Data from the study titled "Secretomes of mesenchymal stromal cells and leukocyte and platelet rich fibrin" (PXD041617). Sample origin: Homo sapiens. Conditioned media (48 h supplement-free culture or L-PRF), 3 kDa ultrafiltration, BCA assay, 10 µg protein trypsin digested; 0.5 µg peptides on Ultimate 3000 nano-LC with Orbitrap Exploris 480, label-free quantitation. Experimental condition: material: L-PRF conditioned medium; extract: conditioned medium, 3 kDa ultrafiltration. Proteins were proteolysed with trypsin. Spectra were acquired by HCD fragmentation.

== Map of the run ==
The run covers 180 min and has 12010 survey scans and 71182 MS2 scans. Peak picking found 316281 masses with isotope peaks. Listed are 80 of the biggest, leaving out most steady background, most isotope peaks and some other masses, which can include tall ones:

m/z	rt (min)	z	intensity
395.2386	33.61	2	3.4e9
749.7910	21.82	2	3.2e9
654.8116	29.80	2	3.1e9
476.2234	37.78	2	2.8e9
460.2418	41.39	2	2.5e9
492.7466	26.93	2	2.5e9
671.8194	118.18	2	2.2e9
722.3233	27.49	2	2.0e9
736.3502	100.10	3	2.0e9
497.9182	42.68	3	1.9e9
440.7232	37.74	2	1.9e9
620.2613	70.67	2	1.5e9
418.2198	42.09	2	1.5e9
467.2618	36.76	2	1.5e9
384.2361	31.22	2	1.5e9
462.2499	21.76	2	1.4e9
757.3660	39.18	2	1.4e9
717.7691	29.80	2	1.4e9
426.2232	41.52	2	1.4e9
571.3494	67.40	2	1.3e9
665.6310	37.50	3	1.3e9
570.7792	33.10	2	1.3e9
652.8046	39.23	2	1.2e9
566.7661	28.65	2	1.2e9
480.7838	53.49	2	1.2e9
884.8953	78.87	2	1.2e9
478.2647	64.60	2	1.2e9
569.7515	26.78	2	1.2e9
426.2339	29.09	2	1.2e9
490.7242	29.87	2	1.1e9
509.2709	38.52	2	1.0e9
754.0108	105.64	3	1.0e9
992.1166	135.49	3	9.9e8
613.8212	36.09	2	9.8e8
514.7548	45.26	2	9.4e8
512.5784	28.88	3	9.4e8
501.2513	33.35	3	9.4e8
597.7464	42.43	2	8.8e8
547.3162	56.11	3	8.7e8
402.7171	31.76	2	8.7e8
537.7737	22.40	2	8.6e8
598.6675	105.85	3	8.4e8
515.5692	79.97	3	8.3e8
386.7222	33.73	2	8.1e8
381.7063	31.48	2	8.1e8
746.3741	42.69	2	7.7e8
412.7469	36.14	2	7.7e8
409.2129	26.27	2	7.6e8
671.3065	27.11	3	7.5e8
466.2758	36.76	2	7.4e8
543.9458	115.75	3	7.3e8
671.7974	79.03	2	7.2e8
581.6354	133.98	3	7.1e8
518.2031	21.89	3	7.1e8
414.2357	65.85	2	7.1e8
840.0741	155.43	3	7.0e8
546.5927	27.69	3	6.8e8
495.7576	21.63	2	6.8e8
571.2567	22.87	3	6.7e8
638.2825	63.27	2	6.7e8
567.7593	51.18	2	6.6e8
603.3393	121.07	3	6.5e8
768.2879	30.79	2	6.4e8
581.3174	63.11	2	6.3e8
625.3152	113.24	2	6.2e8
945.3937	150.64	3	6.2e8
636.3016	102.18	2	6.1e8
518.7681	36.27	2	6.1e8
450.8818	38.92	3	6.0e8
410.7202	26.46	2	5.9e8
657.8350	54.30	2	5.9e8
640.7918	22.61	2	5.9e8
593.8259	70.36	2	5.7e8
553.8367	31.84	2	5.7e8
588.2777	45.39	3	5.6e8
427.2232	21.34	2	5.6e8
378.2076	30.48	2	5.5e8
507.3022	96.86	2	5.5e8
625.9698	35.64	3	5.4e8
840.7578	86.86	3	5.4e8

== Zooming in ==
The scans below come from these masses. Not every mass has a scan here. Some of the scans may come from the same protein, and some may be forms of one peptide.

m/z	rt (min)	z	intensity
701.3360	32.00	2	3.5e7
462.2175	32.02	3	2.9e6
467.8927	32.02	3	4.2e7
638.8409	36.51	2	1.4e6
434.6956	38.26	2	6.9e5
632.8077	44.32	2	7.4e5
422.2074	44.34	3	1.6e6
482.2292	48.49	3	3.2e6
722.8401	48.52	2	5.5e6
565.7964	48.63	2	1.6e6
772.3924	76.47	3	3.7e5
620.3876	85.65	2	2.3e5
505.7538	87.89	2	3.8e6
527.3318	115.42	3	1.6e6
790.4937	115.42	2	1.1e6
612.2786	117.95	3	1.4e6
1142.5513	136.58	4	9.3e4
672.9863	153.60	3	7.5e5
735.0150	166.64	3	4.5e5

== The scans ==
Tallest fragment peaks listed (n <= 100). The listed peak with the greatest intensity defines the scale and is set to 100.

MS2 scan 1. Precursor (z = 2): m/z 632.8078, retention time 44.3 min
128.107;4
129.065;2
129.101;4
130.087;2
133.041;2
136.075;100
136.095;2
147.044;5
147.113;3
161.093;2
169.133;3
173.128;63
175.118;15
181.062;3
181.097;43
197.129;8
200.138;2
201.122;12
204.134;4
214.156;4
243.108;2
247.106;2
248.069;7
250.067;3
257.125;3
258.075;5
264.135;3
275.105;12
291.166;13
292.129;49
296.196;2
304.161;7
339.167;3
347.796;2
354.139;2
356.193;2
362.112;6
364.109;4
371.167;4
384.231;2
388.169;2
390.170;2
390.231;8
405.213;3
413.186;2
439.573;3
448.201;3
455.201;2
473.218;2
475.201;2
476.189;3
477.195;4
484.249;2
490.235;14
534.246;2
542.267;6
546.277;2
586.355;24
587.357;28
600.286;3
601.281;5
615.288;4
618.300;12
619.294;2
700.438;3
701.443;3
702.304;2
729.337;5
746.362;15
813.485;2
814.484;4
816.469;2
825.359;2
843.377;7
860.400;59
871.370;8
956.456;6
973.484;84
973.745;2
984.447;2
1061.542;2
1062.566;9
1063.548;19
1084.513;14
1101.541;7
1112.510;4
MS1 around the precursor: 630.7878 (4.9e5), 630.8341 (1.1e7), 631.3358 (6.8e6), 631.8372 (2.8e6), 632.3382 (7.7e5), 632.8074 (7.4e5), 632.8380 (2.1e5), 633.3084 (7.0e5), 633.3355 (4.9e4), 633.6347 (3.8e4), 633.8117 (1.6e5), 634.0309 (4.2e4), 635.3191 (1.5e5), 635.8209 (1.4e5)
Suggested sequence: YQINQQWER
P(correct): 0.99
Other candidates: none in contention
What each peak is: immonium Y (136.08) | y1 (175.12) | int. NQ (243.11) | int. QQ (257.13) | a2 (264.14) | b2-NH3 (275.11) | b2 (292.13) | y2 (304.16) | int. QIN (356.19) | int. NQQ (371.17) | b3 (405.21) | y3-NH3 (473.22) | int. QINQ (484.25) | y3 (490.24) | y8-H2O^2 (542.27) | y4-H2O (600.29) | y4 (618.30) | y5-NH3 (729.34) | y5 (746.36) | y6-NH3 (843.38) | y6 (860.40) | y7-NH3 (956.46) | y7 (973.48) | y8-NH3 (1084.51) | y8 (1101.54)

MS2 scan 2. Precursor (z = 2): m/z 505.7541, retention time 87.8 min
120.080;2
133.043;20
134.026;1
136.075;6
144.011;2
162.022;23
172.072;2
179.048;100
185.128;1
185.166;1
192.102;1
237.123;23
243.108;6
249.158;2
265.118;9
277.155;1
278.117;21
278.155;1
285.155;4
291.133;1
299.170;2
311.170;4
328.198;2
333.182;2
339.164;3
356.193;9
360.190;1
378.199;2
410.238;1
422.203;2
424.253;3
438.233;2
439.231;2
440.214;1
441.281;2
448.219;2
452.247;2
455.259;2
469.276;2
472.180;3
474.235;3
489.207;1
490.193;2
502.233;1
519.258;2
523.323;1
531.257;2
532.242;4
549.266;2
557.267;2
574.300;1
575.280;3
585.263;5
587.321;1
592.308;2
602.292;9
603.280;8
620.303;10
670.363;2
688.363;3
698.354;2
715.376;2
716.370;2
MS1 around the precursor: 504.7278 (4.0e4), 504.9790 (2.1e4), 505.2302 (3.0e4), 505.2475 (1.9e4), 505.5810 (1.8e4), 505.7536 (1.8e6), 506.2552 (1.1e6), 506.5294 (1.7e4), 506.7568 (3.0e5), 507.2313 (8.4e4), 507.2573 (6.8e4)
Suggested sequence: TYLGNALVC(cam)
P(correct): 0.98
Other candidates: none in contention
What each peak is: immonium C(cam) (133.04) | immonium Y (136.08) | int. GN (172.07) | y1 (179.05) | int. AL (185.13) | a2 (237.12) | int. GNA (243.11) | int. YL-CO (249.16) | b2 (265.12) | int. YL (277.16) | y2 (278.12) | int. LGN (285.16) | int. NAL (299.17) | int. LGNA (356.19) | b3-H2O (360.19) | b3 (378.20) | int. YLGN (448.22) | b5-H2O (531.26) | b5-NH3 (532.24) | b5 (549.27) | a6 (592.31) | b6-H2O (602.29) | b6-NH3 (603.28) | b6 (620.30) | b7-H2O (715.38)

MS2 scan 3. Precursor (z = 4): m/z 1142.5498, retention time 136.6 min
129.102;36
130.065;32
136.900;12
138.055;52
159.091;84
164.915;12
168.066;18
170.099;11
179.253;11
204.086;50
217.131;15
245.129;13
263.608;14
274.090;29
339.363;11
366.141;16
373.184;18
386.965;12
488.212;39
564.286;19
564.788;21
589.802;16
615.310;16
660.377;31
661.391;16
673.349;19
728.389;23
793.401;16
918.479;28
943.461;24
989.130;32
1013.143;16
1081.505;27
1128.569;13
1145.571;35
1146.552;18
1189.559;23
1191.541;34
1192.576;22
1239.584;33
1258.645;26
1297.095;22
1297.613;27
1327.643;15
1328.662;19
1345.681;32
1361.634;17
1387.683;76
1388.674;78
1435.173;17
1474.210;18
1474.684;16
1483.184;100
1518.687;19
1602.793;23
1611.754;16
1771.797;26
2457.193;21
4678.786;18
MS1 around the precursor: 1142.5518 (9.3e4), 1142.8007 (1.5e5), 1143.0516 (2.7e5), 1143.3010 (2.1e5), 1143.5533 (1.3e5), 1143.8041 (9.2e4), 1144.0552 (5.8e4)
Suggested sequence: KTGQEALSQTTISWAPFQDTSEYIISC(cam)HPVGTDEEPLQFR
P(correct): 0.90
Other candidates: none in contention
What each peak is: immonium W (159.09) | int. PF-CO (217.13) | int. PF (245.13) | int. PFQ (373.18) | int. PFQD (488.21) | b11-H2O^2 (564.29) | b11-NH3^2 (564.79) | b6 (615.31) | y5 (660.38) | b13^2 (673.35) | b7 (728.39) | b15-NH3^2 (793.40) | y7 (918.48) | y25^3 (989.13) | b11-NH3 (1128.57) | b11 (1145.57) | y10 (1191.54) | y21^2 (1239.58) | b12 (1258.65) | y22^2 (1297.10) | b13-NH3 (1328.66) | b13 (1345.68) | y12 (1387.68) | y25-H2O^2 (1474.21) | y25-NH3^2 (1474.68) | y25^2 (1483.18) | y26^2 (1518.69) | b15 (1602.79) | y27^2 (1611.75) | y15 (1771.80)

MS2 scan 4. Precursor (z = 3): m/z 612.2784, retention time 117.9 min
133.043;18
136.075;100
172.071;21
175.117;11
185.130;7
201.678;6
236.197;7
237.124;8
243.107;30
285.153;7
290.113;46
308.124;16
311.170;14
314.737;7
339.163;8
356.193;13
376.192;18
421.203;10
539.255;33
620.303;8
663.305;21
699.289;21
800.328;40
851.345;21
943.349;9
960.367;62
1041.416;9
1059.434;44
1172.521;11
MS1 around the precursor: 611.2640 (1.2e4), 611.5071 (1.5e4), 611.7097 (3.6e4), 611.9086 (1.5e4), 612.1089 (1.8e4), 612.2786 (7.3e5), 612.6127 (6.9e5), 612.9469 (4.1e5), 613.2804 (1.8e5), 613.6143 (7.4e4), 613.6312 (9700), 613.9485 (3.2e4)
Suggested sequence: (carb)-TYLGNALVC(cam)TC(cam)YGGSR
P(correct): 0.90
Other candidates: none in contention
What each peak is: immonium C(cam) (133.04) | immonium Y (136.08) | int. GN (172.07) | y1 (175.12) | int. GNA (243.11) | int. LGN (285.15) | b2-H2O (290.11) | b2 (308.12) | int. LGNA (356.19) | y4 (376.19) | b3 (421.20) | y5 (539.26) | b6 (663.31) | y6 (699.29) | y7 (800.33) | y8-NH3 (943.35) | y8 (960.37) | y9-H2O (1041.42) | y9 (1059.43) | y10 (1172.52)

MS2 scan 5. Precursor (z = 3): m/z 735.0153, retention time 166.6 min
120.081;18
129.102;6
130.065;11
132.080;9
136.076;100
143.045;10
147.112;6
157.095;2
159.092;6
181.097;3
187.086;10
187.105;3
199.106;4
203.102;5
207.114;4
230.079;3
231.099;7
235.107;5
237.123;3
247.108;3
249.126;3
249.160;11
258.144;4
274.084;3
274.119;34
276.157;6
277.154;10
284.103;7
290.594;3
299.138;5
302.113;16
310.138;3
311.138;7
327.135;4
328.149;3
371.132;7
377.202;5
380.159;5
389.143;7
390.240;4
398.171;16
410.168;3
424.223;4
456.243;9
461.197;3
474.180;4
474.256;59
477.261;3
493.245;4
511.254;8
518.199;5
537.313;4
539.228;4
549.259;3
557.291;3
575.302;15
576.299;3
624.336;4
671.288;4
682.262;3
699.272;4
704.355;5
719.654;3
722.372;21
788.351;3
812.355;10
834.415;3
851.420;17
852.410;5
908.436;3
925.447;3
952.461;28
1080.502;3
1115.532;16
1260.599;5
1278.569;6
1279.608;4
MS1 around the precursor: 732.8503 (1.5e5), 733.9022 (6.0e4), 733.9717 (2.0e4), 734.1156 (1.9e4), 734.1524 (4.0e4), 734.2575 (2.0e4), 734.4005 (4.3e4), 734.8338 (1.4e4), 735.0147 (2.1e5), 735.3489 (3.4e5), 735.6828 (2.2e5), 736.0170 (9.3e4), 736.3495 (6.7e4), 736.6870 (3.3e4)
Suggested sequence: DWSFYLLYYTEFTPTEK
P(correct): 0.99
Other candidates: none in contention
What each peak is: immonium F (120.08) | y1-H2O (129.10) | immonium Y (136.08) | y1 (147.11) | immonium W (159.09) | int. TP-H2O (181.10) | int. TP (199.11) | int. TE-CO (203.10) | int. SF-CO (207.11) | int. TE (231.10) | int. SF (235.11) | int. YL-CO (249.16) | y2-H2O (258.14) | a2 (274.12) | y2 (276.16) | int. YL (277.15) | b2-H2O (284.10) | int. YY-CO (299.14) | b2 (302.11) | int. PTE-H2O (310.14) | int. FY (311.14) | int. YY (327.14) | int. PTE (328.15) | b3-H2O (371.13) | y3 (377.20) | int. SFY-H2O (380.16) | b3 (389.14) | int. YLL (390.24) | int. SFY (398.17) | int. FYL (424.22) | y4-H2O (456.24) | y4 (474.26) | int. SFYL (511.25) | b4-H2O (518.20) | y9-H2O^2 (549.26) | y5-H2O (557.29) | y5 (575.30) | b5 (699.27) | y6-H2O (704.36) | y6 (722.37) | b6 (812.36) | y13^2 (834.42) | y7 (851.42) | b7 (925.45) | y8 (952.46) | y9 (1115.53) | y10 (1278.57)

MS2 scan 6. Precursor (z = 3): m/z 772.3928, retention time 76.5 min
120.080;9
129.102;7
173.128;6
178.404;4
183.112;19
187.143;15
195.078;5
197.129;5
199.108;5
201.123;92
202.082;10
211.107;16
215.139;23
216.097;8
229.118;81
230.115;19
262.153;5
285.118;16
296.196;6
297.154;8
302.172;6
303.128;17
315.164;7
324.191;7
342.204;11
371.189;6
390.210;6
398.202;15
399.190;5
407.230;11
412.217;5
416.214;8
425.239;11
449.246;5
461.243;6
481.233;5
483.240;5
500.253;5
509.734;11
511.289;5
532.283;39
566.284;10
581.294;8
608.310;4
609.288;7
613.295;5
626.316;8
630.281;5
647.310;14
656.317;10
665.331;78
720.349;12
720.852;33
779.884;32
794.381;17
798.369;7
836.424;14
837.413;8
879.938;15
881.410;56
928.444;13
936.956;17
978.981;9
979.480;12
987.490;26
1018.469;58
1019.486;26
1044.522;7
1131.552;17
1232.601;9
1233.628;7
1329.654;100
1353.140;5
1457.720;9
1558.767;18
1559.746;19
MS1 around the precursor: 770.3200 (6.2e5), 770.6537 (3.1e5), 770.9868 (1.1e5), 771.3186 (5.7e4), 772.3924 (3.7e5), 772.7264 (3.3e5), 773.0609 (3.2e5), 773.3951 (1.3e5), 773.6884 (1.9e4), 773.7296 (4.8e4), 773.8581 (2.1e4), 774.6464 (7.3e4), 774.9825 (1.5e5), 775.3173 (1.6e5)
Suggested sequence: EVITNSITQPTLHSFDAAQSR
P(correct): 0.99
Other candidates: none in contention
What each peak is: immonium F (120.08) | int. IT-CO (187.14) | int. IT-H2O (197.13) | int. PT (199.11) | a2 (201.12) | int. NS (202.08) | b2-H2O (211.11) | int. IT (215.14) | int. TN (216.10) | b2 (229.12) | int. TQ (230.12) | y2 (262.15) | int. TNS-H2O (285.12) | int. NSI-H2O (297.15) | int. SIT (302.17) | int. TNS (303.13) | int. NSI (315.16) | b3-H2O (324.19) | b3 (342.20) | y3 (390.21) | int. ITNS (416.21) | b4-H2O (425.24) | y4 (461.24) | y9^2 (509.73) | y5 (532.28) | y10^2 (566.28) | b6-H2O (626.32) | y6-NH3 (630.28) | y6 (647.31) | y12^2 (665.33) | y13-H2O^2 (720.35) | y13-NH3^2 (720.85) | y14^2 (779.88) | y7 (794.38) | y15^2 (836.42) | y16^2 (879.94) | y8 (881.41) | y17-NH3^2 (928.44) | y17^2 (936.96) | y18-NH3^2 (978.98) | y18-NH3^2 isotope (979.48) | y18^2 (987.49) | y9 (1018.47) | y10 (1131.55) | y11 (1232.60) | y12 (1329.65) | y13 (1457.72) | y14 (1558.77)

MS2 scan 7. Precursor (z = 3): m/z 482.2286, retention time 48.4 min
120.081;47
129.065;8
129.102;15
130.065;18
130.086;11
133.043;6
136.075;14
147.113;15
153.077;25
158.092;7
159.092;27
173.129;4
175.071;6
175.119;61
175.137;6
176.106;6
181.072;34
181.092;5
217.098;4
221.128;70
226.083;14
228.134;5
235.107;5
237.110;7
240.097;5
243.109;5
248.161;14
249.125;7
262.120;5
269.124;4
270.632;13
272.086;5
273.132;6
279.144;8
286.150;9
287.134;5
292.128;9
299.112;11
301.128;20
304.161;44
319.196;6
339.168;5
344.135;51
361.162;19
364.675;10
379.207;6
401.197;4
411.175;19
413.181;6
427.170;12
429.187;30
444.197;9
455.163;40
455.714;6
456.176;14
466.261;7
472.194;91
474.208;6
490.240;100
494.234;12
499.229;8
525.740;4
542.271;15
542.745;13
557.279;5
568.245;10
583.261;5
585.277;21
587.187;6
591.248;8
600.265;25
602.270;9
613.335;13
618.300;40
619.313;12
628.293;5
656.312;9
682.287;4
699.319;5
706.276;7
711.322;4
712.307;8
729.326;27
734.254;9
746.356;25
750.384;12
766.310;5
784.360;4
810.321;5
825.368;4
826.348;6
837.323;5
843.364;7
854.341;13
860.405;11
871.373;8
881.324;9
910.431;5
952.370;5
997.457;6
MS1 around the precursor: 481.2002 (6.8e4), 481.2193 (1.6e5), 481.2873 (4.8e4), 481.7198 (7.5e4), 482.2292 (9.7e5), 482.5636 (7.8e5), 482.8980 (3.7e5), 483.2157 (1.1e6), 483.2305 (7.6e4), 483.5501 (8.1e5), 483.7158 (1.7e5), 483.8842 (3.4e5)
Compared with scan 1, the neutral mass is about 180.06 Da heavier. Recurring here: that scan's y1, y2, y3, y4, y5 and y6. Moved by the same mass: that scan's b2 to 472.19 (b3 here), b3 to 585.28 (b4 here).
Suggested sequence: (carb)-HYQINQQWER
P(correct): 0.90
Other candidates: none in contention
What each peak is: immonium Y (136.08) | a1 (153.08) | y1-NH3 (158.09) | immonium W (159.09) | y1 (175.12) | b1 (181.07) | int. IN (228.13) | y3-NH3^2 (237.11) | int. NQ (243.11) | y2-H2O (286.15) | y2-NH3 (287.13) | int. YQ (292.13) | y2 (304.16) | b2 (344.14) | y5-H2O^2 (364.68) | a3 (444.20) | b3-NH3 (455.16) | b3 (472.19) | y3 (490.24) | y8-H2O^2 (542.27) | a4 (557.28) | b4-NH3 (568.25) | b4 (585.28) | y4 (618.30) | b5-NH3 (682.29) | b5 (699.32) | y5-NH3 (729.33) | y5 (746.36) | y6 (860.41)

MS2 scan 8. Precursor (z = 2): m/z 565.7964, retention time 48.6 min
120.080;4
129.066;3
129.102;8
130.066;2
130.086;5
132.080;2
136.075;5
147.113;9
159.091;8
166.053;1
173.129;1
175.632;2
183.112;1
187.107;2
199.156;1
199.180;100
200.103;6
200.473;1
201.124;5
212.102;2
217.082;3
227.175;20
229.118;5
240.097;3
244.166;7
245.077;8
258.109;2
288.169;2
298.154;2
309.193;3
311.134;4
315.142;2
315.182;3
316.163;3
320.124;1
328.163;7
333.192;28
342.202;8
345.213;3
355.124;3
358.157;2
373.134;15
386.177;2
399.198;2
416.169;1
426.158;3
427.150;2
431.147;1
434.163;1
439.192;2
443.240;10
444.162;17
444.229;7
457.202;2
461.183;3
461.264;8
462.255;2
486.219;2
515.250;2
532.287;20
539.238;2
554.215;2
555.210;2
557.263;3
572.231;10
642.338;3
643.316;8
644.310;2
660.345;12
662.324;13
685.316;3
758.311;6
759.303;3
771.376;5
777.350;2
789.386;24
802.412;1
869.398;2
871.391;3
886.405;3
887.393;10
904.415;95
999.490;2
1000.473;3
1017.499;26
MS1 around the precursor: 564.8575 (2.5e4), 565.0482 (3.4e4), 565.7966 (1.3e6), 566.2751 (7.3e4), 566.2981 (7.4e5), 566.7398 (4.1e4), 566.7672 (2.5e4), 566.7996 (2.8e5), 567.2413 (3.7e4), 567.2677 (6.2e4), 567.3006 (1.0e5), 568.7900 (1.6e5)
Suggested sequence: LLDEQAQWK
P(correct): 0.99
Other candidates: none in contention
What each peak is: y1-H2O (129.10) | y1-NH3 (130.09) | y1 (147.11) | immonium W (159.09) | a2 (199.18) | int. QA (200.10) | int. LD-CO (201.12) | int. DE-CO (217.08) | b2 (227.18) | int. LD (229.12) | int. EQ-H2O (240.10) | int. DE (245.08) | int. EQ (258.11) | int. QW (315.14) | y2-H2O (315.18) | y2-NH3 (316.16) | int. QAQ (328.16) | y2 (333.19) | b3 (342.20) | int. DEQ-H2O (355.12) | int. DEQ (373.13) | y3-H2O (443.24) | int. EQAQ (457.20) | int. LDEQ (486.22) | y4 (532.29) | y5-NH3 (643.32) | y5 (660.35) | y6-H2O (771.38) | y6 (789.39) | y7-H2O (886.41) | y7-NH3 (887.39) | y7 (904.42) | y8-H2O (999.49) | y8-NH3 (1000.47) | y8 (1017.50)

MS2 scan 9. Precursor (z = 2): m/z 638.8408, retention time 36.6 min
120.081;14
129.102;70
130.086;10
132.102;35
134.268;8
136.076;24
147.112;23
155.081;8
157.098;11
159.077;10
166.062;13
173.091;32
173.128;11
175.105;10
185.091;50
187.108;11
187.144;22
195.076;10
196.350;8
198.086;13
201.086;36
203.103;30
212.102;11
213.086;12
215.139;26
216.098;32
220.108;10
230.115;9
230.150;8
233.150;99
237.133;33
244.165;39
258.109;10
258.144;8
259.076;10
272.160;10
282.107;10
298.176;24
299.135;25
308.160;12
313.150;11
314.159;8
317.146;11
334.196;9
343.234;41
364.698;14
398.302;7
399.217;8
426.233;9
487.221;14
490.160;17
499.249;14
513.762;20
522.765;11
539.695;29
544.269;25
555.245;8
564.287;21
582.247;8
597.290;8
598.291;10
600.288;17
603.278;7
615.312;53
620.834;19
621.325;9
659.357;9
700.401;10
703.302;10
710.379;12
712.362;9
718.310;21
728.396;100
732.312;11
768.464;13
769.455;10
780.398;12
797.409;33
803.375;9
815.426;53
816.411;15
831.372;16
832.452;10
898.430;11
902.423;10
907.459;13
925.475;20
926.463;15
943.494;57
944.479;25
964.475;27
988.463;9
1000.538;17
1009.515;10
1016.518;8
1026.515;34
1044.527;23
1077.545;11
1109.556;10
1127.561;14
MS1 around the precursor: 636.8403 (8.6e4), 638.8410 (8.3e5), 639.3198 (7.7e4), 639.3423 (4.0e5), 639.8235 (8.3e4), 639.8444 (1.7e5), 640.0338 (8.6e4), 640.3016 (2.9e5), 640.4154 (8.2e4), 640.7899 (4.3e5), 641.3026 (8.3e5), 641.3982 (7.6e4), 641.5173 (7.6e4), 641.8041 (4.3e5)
Suggested sequence: KTGQEALSQTTI
P(correct): 0.99
Other candidates: none in contention
What each peak is: y1 (132.10) | y2-H2O (215.14) | b2 (230.15) | y2 (233.15) | int. ALS (272.16) | int. SQT-H2O (299.14) | b6^2 (308.16) | int. SQT (317.15) | y3 (334.20) | b7^2 (364.70) | b8-H2O^2 (399.22) | b10-H2O^2 (513.76) | b10^2 (522.77) | b5 (544.27) | b11-H2O^2 (564.29) | b6-H2O (597.29) | b6-NH3 (598.29) | b6 (615.31) | a7 (700.40) | b7-H2O (710.38) | b7 (728.40) | b8-H2O (797.41) | b8 (815.43) | b9-H2O (925.48) | b9-NH3 (926.46) | b9 (943.49) | b10-H2O (1026.52) | b10 (1044.53) | b11-H2O (1127.56)

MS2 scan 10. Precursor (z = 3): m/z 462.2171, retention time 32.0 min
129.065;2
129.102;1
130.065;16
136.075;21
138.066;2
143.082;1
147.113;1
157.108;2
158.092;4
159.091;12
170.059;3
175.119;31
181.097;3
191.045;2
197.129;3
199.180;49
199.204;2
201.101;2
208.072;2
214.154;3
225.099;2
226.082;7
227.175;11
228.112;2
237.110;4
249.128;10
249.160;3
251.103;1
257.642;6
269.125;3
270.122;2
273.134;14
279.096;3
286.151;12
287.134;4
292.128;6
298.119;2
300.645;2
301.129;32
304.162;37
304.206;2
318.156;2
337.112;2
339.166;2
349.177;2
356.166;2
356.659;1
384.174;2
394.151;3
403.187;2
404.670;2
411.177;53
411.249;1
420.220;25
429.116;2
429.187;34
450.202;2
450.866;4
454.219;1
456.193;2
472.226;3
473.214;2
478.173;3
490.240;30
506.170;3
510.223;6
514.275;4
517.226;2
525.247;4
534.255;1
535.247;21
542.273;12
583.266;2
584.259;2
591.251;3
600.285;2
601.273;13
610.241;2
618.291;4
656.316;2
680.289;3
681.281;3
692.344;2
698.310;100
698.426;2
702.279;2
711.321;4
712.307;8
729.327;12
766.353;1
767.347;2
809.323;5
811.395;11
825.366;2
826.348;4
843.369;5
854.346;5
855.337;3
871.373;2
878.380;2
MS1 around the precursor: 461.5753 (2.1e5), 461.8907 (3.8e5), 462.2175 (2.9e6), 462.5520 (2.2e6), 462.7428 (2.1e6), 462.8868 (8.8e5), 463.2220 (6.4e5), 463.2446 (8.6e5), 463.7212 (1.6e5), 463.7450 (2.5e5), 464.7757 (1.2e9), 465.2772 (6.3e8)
Against scan 7, this peptide measures about 60.03 Da lighter. Shared peaks include that scan's y1, y2, y3 and y4.
Suggested sequence: HYQINQ(-nh3)QWER
P(correct): 0.75
Other candidates: HYQINQQ(-nh3)WER 0.15
What each peak is (first sequence): immonium Y (136.08) | y1-H2O (157.11) | y1-NH3 (158.09) | immonium W (159.09) | y1 (175.12) | int. NQ(-nh3) (226.08) | y3-NH3^2 (237.11) | a2 (273.13) | y2-H2O (286.15) | y2-NH3 (287.13) | int. YQ (292.13) | y4-H2O^2 (300.65) | b2 (301.13) | y2 (304.16) | int. INQ(-nh3) (339.17) | y5-H2O^2 (356.17) | y5-NH3^2 (356.66) | b6^2 (384.17) | b3-H2O (411.18) | b3 (429.19) | y3-H2O (472.23) | y3-NH3 (473.21) | y3 (490.24) | a4 (514.28) | b4-NH3 (525.25) | y8-NH3^2 (534.26) | b4 (542.27) | y4-H2O (600.29) | y4-NH3 (601.27) | y4 (618.29) | b5 (656.32) | y5-H2O (711.32) | y5-NH3 (712.31) | y5 (729.33) | b6 (767.35) | y6-H2O (825.37) | y6-NH3 (826.35) | y6 (843.37) | b7-NH3 (878.38)

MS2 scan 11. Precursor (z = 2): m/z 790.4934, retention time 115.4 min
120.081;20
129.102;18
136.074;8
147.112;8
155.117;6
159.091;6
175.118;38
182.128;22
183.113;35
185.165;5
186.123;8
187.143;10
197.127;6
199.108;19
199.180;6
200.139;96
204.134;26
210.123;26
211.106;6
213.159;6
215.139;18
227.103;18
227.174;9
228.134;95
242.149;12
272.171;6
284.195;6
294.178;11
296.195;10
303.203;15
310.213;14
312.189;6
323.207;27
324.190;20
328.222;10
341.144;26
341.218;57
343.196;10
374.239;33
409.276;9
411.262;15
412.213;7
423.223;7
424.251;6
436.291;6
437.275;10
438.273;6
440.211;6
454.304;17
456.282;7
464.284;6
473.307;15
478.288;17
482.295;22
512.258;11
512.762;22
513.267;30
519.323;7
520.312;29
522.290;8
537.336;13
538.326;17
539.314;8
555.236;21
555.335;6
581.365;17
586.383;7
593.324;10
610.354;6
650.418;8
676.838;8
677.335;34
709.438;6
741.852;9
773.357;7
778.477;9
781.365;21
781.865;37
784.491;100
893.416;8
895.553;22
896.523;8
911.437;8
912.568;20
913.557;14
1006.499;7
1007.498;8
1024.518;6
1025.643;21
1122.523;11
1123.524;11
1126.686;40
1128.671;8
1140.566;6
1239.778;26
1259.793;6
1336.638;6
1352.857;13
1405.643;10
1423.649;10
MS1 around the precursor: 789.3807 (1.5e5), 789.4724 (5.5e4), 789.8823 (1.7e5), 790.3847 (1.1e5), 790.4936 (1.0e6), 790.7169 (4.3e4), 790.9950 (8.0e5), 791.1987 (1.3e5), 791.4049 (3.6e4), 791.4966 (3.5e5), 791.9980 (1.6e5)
Suggested sequence: QVILTLQPTLVAVGK
P(correct): 0.99
Other candidates: none in contention
What each peak is: y1-H2O (129.10) | y1 (147.11) | int. VI-CO (185.17) | y2-H2O (186.12) | int. LT-CO (187.14) | int. LT-H2O (197.13) | int. PT (199.11) | int. IL-CO (199.18) | a2 (200.14) | y2 (204.13) | b2-H2O (210.12) | b2-NH3 (211.11) | int. VI (213.16) | int. LT (215.14) | int. IL (227.17) | b2 (228.13) | int. LQ (242.15) | int. LVA (284.20) | y3 (303.20) | int. ILT-H2O (310.21) | b3-H2O (323.21) | b3-NH3 (324.19) | int. ILT (328.22) | b3 (341.22) | int. TLQ (343.20) | y4 (374.24) | int. PTLV (411.26) | b4-H2O (436.29) | b4-NH3 (437.28) | b4 (454.30) | y5-NH3 (456.28) | y5 (473.31) | int. PTLVA (482.30) | b5-H2O (537.34) | b5-NH3 (538.33) | y11-NH3^2 (555.34) | int. PTLVAV (581.37) | y6 (586.38) | b6-H2O (650.42) | b7-H2O (778.48) | y8 (784.49) | y9 (912.57) | y10 (1025.64) | y11 (1126.69) | y12 (1239.78) | b12-H2O (1259.79) | y13 (1352.86)

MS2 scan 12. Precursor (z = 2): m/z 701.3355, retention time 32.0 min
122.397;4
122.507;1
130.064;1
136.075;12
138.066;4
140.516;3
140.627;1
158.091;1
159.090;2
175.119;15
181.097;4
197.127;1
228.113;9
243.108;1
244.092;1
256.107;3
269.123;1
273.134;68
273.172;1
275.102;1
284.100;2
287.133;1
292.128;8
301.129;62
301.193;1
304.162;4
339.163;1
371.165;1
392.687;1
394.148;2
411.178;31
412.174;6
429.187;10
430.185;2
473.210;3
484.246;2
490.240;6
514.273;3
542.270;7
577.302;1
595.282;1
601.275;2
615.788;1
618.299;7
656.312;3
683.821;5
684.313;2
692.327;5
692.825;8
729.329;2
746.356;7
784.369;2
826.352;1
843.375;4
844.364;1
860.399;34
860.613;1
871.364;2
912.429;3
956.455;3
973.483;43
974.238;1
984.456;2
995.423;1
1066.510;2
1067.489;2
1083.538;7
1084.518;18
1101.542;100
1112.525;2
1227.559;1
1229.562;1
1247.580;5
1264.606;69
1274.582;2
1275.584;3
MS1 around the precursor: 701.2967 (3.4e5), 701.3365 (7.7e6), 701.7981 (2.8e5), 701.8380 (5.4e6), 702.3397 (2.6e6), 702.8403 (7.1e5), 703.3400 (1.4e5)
Against scan 7, the neutral mass is about 43.01 Da lighter. Shared peaks include scan 7's y1, y2, y3, y4, y5 and y6. Moved by the same mass: scan 7's b2 to 301.13, b3 to 429.19, b4 to 542.27, b5 to 656.31.
Suggested sequence: HYQINQQWER
P(correct): 0.99
Other candidates: none in contention
What each peak is: immonium Y (136.08) | y1-NH3 (158.09) | immonium W (159.09) | y1 (175.12) | int. NQ (243.11) | a2 (273.13) | y2-NH3 (287.13) | int. YQ (292.13) | b2 (301.13) | y2 (304.16) | int. NQQ (371.17) | b6^2 (392.69) | b3-H2O (411.18) | b3 (429.19) | y3-NH3 (473.21) | y3 (490.24) | a4 (514.27) | b4 (542.27) | y4-NH3 (601.28) | y4 (618.30) | b5 (656.31) | precursor-H2O^2 (692.33) | precursor-NH3^2 (692.83) | y5-NH3 (729.33) | y5 (746.36) | b6 (784.37) | y6-NH3 (843.38) | y6 (860.40) | b7 (912.43) | y7-NH3 (956.46) | y7 (973.48) | y8-H2O (1083.54) | y8-NH3 (1084.52) | y8 (1101.54) | b9 (1227.56) | y9-NH3 (1247.58) | y9 (1264.61)

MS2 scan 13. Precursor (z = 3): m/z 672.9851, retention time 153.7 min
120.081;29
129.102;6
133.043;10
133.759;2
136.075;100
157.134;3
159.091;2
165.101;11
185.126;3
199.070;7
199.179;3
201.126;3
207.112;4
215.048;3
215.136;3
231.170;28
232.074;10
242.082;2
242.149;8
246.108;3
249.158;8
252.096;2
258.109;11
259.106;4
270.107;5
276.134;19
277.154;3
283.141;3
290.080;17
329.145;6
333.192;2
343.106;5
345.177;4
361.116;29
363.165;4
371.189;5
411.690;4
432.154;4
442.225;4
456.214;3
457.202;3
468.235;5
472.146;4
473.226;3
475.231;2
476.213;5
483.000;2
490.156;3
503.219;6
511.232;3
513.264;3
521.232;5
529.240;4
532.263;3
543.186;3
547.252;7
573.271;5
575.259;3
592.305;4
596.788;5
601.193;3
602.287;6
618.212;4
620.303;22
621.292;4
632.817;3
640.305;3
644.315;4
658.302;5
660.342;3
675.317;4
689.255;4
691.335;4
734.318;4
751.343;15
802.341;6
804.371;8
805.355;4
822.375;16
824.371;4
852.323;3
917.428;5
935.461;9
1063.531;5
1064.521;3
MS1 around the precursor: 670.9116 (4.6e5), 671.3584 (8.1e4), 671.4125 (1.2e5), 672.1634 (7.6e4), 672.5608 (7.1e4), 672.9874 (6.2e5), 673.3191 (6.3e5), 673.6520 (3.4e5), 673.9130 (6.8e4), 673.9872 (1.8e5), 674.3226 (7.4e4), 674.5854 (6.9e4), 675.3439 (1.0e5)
Suggested sequence: FQSSAVMALQEAC(cam)EAYLV
P(correct): 0.99
Other candidates: none in contention
What each peak is: immonium F (120.08) | immonium C(cam) (133.04) | immonium Y (136.08) | int. AL-CO (157.13) | int. AL (185.13) | y2 (231.17) | int. AC(cam) (232.07) | int. LQ (242.15) | int. SSA (246.11) | int. YL-CO (249.16) | int. QE (258.11) | b2-NH3 (259.11) | b2 (276.13) | int. YL (277.15) | int. C(cam)E (290.08) | int. QEA (329.15) | int. EAC(cam)-H2O (343.11) | int. SSAV (345.18) | int. EAC(cam) (361.12) | b3 (363.17) | int. LQE (371.19) | int. AC(cam)EA (432.15) | int. ALQE (442.23) | int. EAC(cam)E (490.16) | b5-H2O (503.22) | b5 (521.23) | a6 (592.31) | b6-H2O (602.29) | b6 (620.30) | b7-NH3 (734.32) | b7 (751.34) | b8-H2O (804.37) | b8-NH3 (805.36) | b8 (822.38) | b9 (935.46) | b10 (1063.53)

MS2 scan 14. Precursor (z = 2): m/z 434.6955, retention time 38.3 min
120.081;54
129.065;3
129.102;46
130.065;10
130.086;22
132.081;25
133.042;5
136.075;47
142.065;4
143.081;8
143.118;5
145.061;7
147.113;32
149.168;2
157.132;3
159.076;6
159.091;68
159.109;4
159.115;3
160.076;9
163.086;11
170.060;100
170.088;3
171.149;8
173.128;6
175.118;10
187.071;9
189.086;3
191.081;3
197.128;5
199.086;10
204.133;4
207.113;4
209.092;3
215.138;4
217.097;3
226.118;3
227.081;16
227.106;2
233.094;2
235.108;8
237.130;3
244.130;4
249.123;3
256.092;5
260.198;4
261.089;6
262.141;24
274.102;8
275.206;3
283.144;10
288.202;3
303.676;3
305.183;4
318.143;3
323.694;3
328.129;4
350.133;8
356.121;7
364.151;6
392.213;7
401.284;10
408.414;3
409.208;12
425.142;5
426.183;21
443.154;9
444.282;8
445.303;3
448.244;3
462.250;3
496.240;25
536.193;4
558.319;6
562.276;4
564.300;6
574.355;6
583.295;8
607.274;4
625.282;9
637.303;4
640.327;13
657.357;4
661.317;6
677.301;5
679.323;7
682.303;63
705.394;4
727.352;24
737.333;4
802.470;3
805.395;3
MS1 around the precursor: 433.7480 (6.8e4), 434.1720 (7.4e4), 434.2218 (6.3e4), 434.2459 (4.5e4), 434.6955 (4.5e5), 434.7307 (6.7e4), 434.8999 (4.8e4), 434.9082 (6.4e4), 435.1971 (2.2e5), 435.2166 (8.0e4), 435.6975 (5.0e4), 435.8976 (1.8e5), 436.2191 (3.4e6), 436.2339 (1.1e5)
Suggested sequence: WGESFDK
P(correct): 0.99
Other candidates: none in contention
What each peak is: immonium F (120.08) | y1-H2O (129.10) | y1-NH3 (130.09) | y1 (147.11) | immonium W (159.09) | y2-H2O (244.13) | int. GES-H2O (256.09) | y2 (262.14) | int. GES (274.10) | int. SFD (350.13) | int. ESF (364.15) | y3 (409.21) | precursor-NH3^2 (426.18) | y4 (496.24) | y5-H2O (607.27) | y5 (625.28) | y6 (682.30)

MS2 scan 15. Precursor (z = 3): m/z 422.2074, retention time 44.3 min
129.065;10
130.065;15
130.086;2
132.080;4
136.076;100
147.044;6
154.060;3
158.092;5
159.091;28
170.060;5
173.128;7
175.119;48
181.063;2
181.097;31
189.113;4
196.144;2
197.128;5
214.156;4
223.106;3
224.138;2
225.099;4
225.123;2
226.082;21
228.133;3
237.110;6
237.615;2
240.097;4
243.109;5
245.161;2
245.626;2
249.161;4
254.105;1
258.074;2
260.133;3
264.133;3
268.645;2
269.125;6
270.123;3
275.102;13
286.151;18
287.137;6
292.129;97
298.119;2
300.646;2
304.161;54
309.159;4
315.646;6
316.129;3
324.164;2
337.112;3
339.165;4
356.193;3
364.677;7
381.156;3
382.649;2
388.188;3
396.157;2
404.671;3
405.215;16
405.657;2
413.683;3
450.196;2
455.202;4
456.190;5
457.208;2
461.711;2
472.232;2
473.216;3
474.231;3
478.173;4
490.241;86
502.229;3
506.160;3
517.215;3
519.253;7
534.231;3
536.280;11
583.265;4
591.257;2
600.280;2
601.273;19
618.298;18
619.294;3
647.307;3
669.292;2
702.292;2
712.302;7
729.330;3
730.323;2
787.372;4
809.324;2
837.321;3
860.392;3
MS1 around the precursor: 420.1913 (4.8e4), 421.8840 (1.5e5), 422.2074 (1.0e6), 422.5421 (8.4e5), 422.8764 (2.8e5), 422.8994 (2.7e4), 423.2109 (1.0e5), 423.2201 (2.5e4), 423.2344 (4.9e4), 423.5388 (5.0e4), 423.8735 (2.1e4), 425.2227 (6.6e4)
The same neutral mass as scan 1, in a different charge state and at about the same time. Shared peaks include that scan's b2, b3, y1, y2, y3, y4 and y6.
Suggested sequence: YQINQQWER
P(correct): 0.99
Other candidates: none in contention
What each peak is: immonium Y (136.08) | y1-NH3 (158.09) | immonium W (159.09) | y1 (175.12) | int. IN (228.13) | y3-NH3^2 (237.11) | int. NQ (243.11) | y3^2 (245.63) | a2 (264.13) | b2-NH3 (275.10) | y2-H2O (286.15) | y2-NH3 (287.14) | b2 (292.13) | int. WE-H2O (298.12) | y4-H2O^2 (300.65) | y2 (304.16) | int. WE (316.13) | int. QIN (356.19) | y5-H2O^2 (364.68) | b3-NH3 (388.19) | b3 (405.22) | y3-H2O (472.23) | y3-NH3 (473.22) | y3 (490.24) | b4-NH3 (502.23) | b4 (519.25) | y4-H2O (600.28) | y4-NH3 (601.27) | y4 (618.30) | b5 (647.31) | y5-NH3 (729.33) | y6 (860.39)

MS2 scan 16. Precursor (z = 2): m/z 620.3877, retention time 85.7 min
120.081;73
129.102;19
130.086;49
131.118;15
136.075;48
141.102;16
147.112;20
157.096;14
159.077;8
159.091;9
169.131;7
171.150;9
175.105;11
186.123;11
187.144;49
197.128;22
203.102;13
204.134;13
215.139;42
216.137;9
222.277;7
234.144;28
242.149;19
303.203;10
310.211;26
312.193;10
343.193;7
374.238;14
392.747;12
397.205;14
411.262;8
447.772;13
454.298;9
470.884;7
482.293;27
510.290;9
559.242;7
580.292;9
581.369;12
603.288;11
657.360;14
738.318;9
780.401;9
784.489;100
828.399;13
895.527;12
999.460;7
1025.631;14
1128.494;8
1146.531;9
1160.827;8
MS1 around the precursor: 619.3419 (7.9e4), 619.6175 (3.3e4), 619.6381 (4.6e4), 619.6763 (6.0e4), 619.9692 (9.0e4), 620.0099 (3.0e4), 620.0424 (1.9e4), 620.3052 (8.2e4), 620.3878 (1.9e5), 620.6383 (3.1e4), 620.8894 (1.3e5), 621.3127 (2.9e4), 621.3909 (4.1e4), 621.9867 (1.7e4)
Compared with scan 11, the neutral mass is about 340.21 Da lighter. Recurring here: scan 11's y1, y2, y3, y4, y8 and y10.
Suggested sequence: LTLQPTLVAVGK
P(correct): 0.99
Other candidates: none in contention
What each peak is: y1-H2O (129.10) | y1-NH3 (130.09) | y1 (147.11) | int. VG (157.10) | y2-H2O (186.12) | a2 (187.14) | b2-H2O (197.13) | y2 (204.13) | b2 (215.14) | int. LQ (242.15) | y3 (303.20) | b3-H2O (310.21) | int. PTL (312.19) | y4 (374.24) | y8^2 (392.75) | y9-H2O^2 (447.77) | int. PTLVA (482.29) | y8 (784.49) | y9-NH3 (895.53) | y10 (1025.63)

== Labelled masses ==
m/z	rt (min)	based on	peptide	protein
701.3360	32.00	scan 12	HYQINQQWER	FN1
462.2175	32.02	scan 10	HYQINQ(-nh3)QWER (site uncertain)	FN1
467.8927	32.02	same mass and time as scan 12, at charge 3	HYQINQQWER	FN1
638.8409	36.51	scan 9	KTGQEALSQTTI	a variant or close relative of FN1
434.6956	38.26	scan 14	WGESFDK	RGS18
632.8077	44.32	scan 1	YQINQQWER	FN1
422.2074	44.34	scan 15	YQINQQWER	FN1
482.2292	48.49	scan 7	(carb)-HYQINQQWER	FN1
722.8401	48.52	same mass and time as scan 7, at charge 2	(carb)-HYQINQQWER	FN1
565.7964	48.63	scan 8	LLDEQAQWK	ICAM2
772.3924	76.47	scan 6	EVITNSITQPTLHSFDAAQSR	RGS18
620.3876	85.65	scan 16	LTLQPTLVAVGK	ICAM2
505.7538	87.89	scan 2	TYLGNALVC(cam)	FN1
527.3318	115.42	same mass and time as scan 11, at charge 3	QVILTLQPTLVAVGK	ICAM2
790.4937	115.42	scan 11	QVILTLQPTLVAVGK	ICAM2
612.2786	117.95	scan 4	(carb)-TYLGNALVC(cam)TC(cam)YGGSR	FN1
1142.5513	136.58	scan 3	KTGQEALSQTTISWAPFQDTSEYIISC(cam)HPVGTDEEPLQFR	a variant or close relative of FN1
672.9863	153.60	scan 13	FQSSAVMALQEAC(cam)EAYLV	H3C1
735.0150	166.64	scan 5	DWSFYLLYYTEFTPTEK	B2M

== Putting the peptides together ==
- Scans 1, 2, 3, 4, 7, 9, 10, 12 and 15: 6 peptides of Fibronectin (FN1, P02751) or of its close relatives.
- Scans 6 and 14: 2 peptides of Regulator of G-protein signaling 18 (RGS18, Q9NS28). These scans cover residues 83-89 and 159-179 of its 235 residues.
- Scans 8, 11 and 16: 3 peptides of Intercellular adhesion molecule 2 (ICAM2, P13598). These scans cover residues 68-76 and 114-128 of its 275 residues.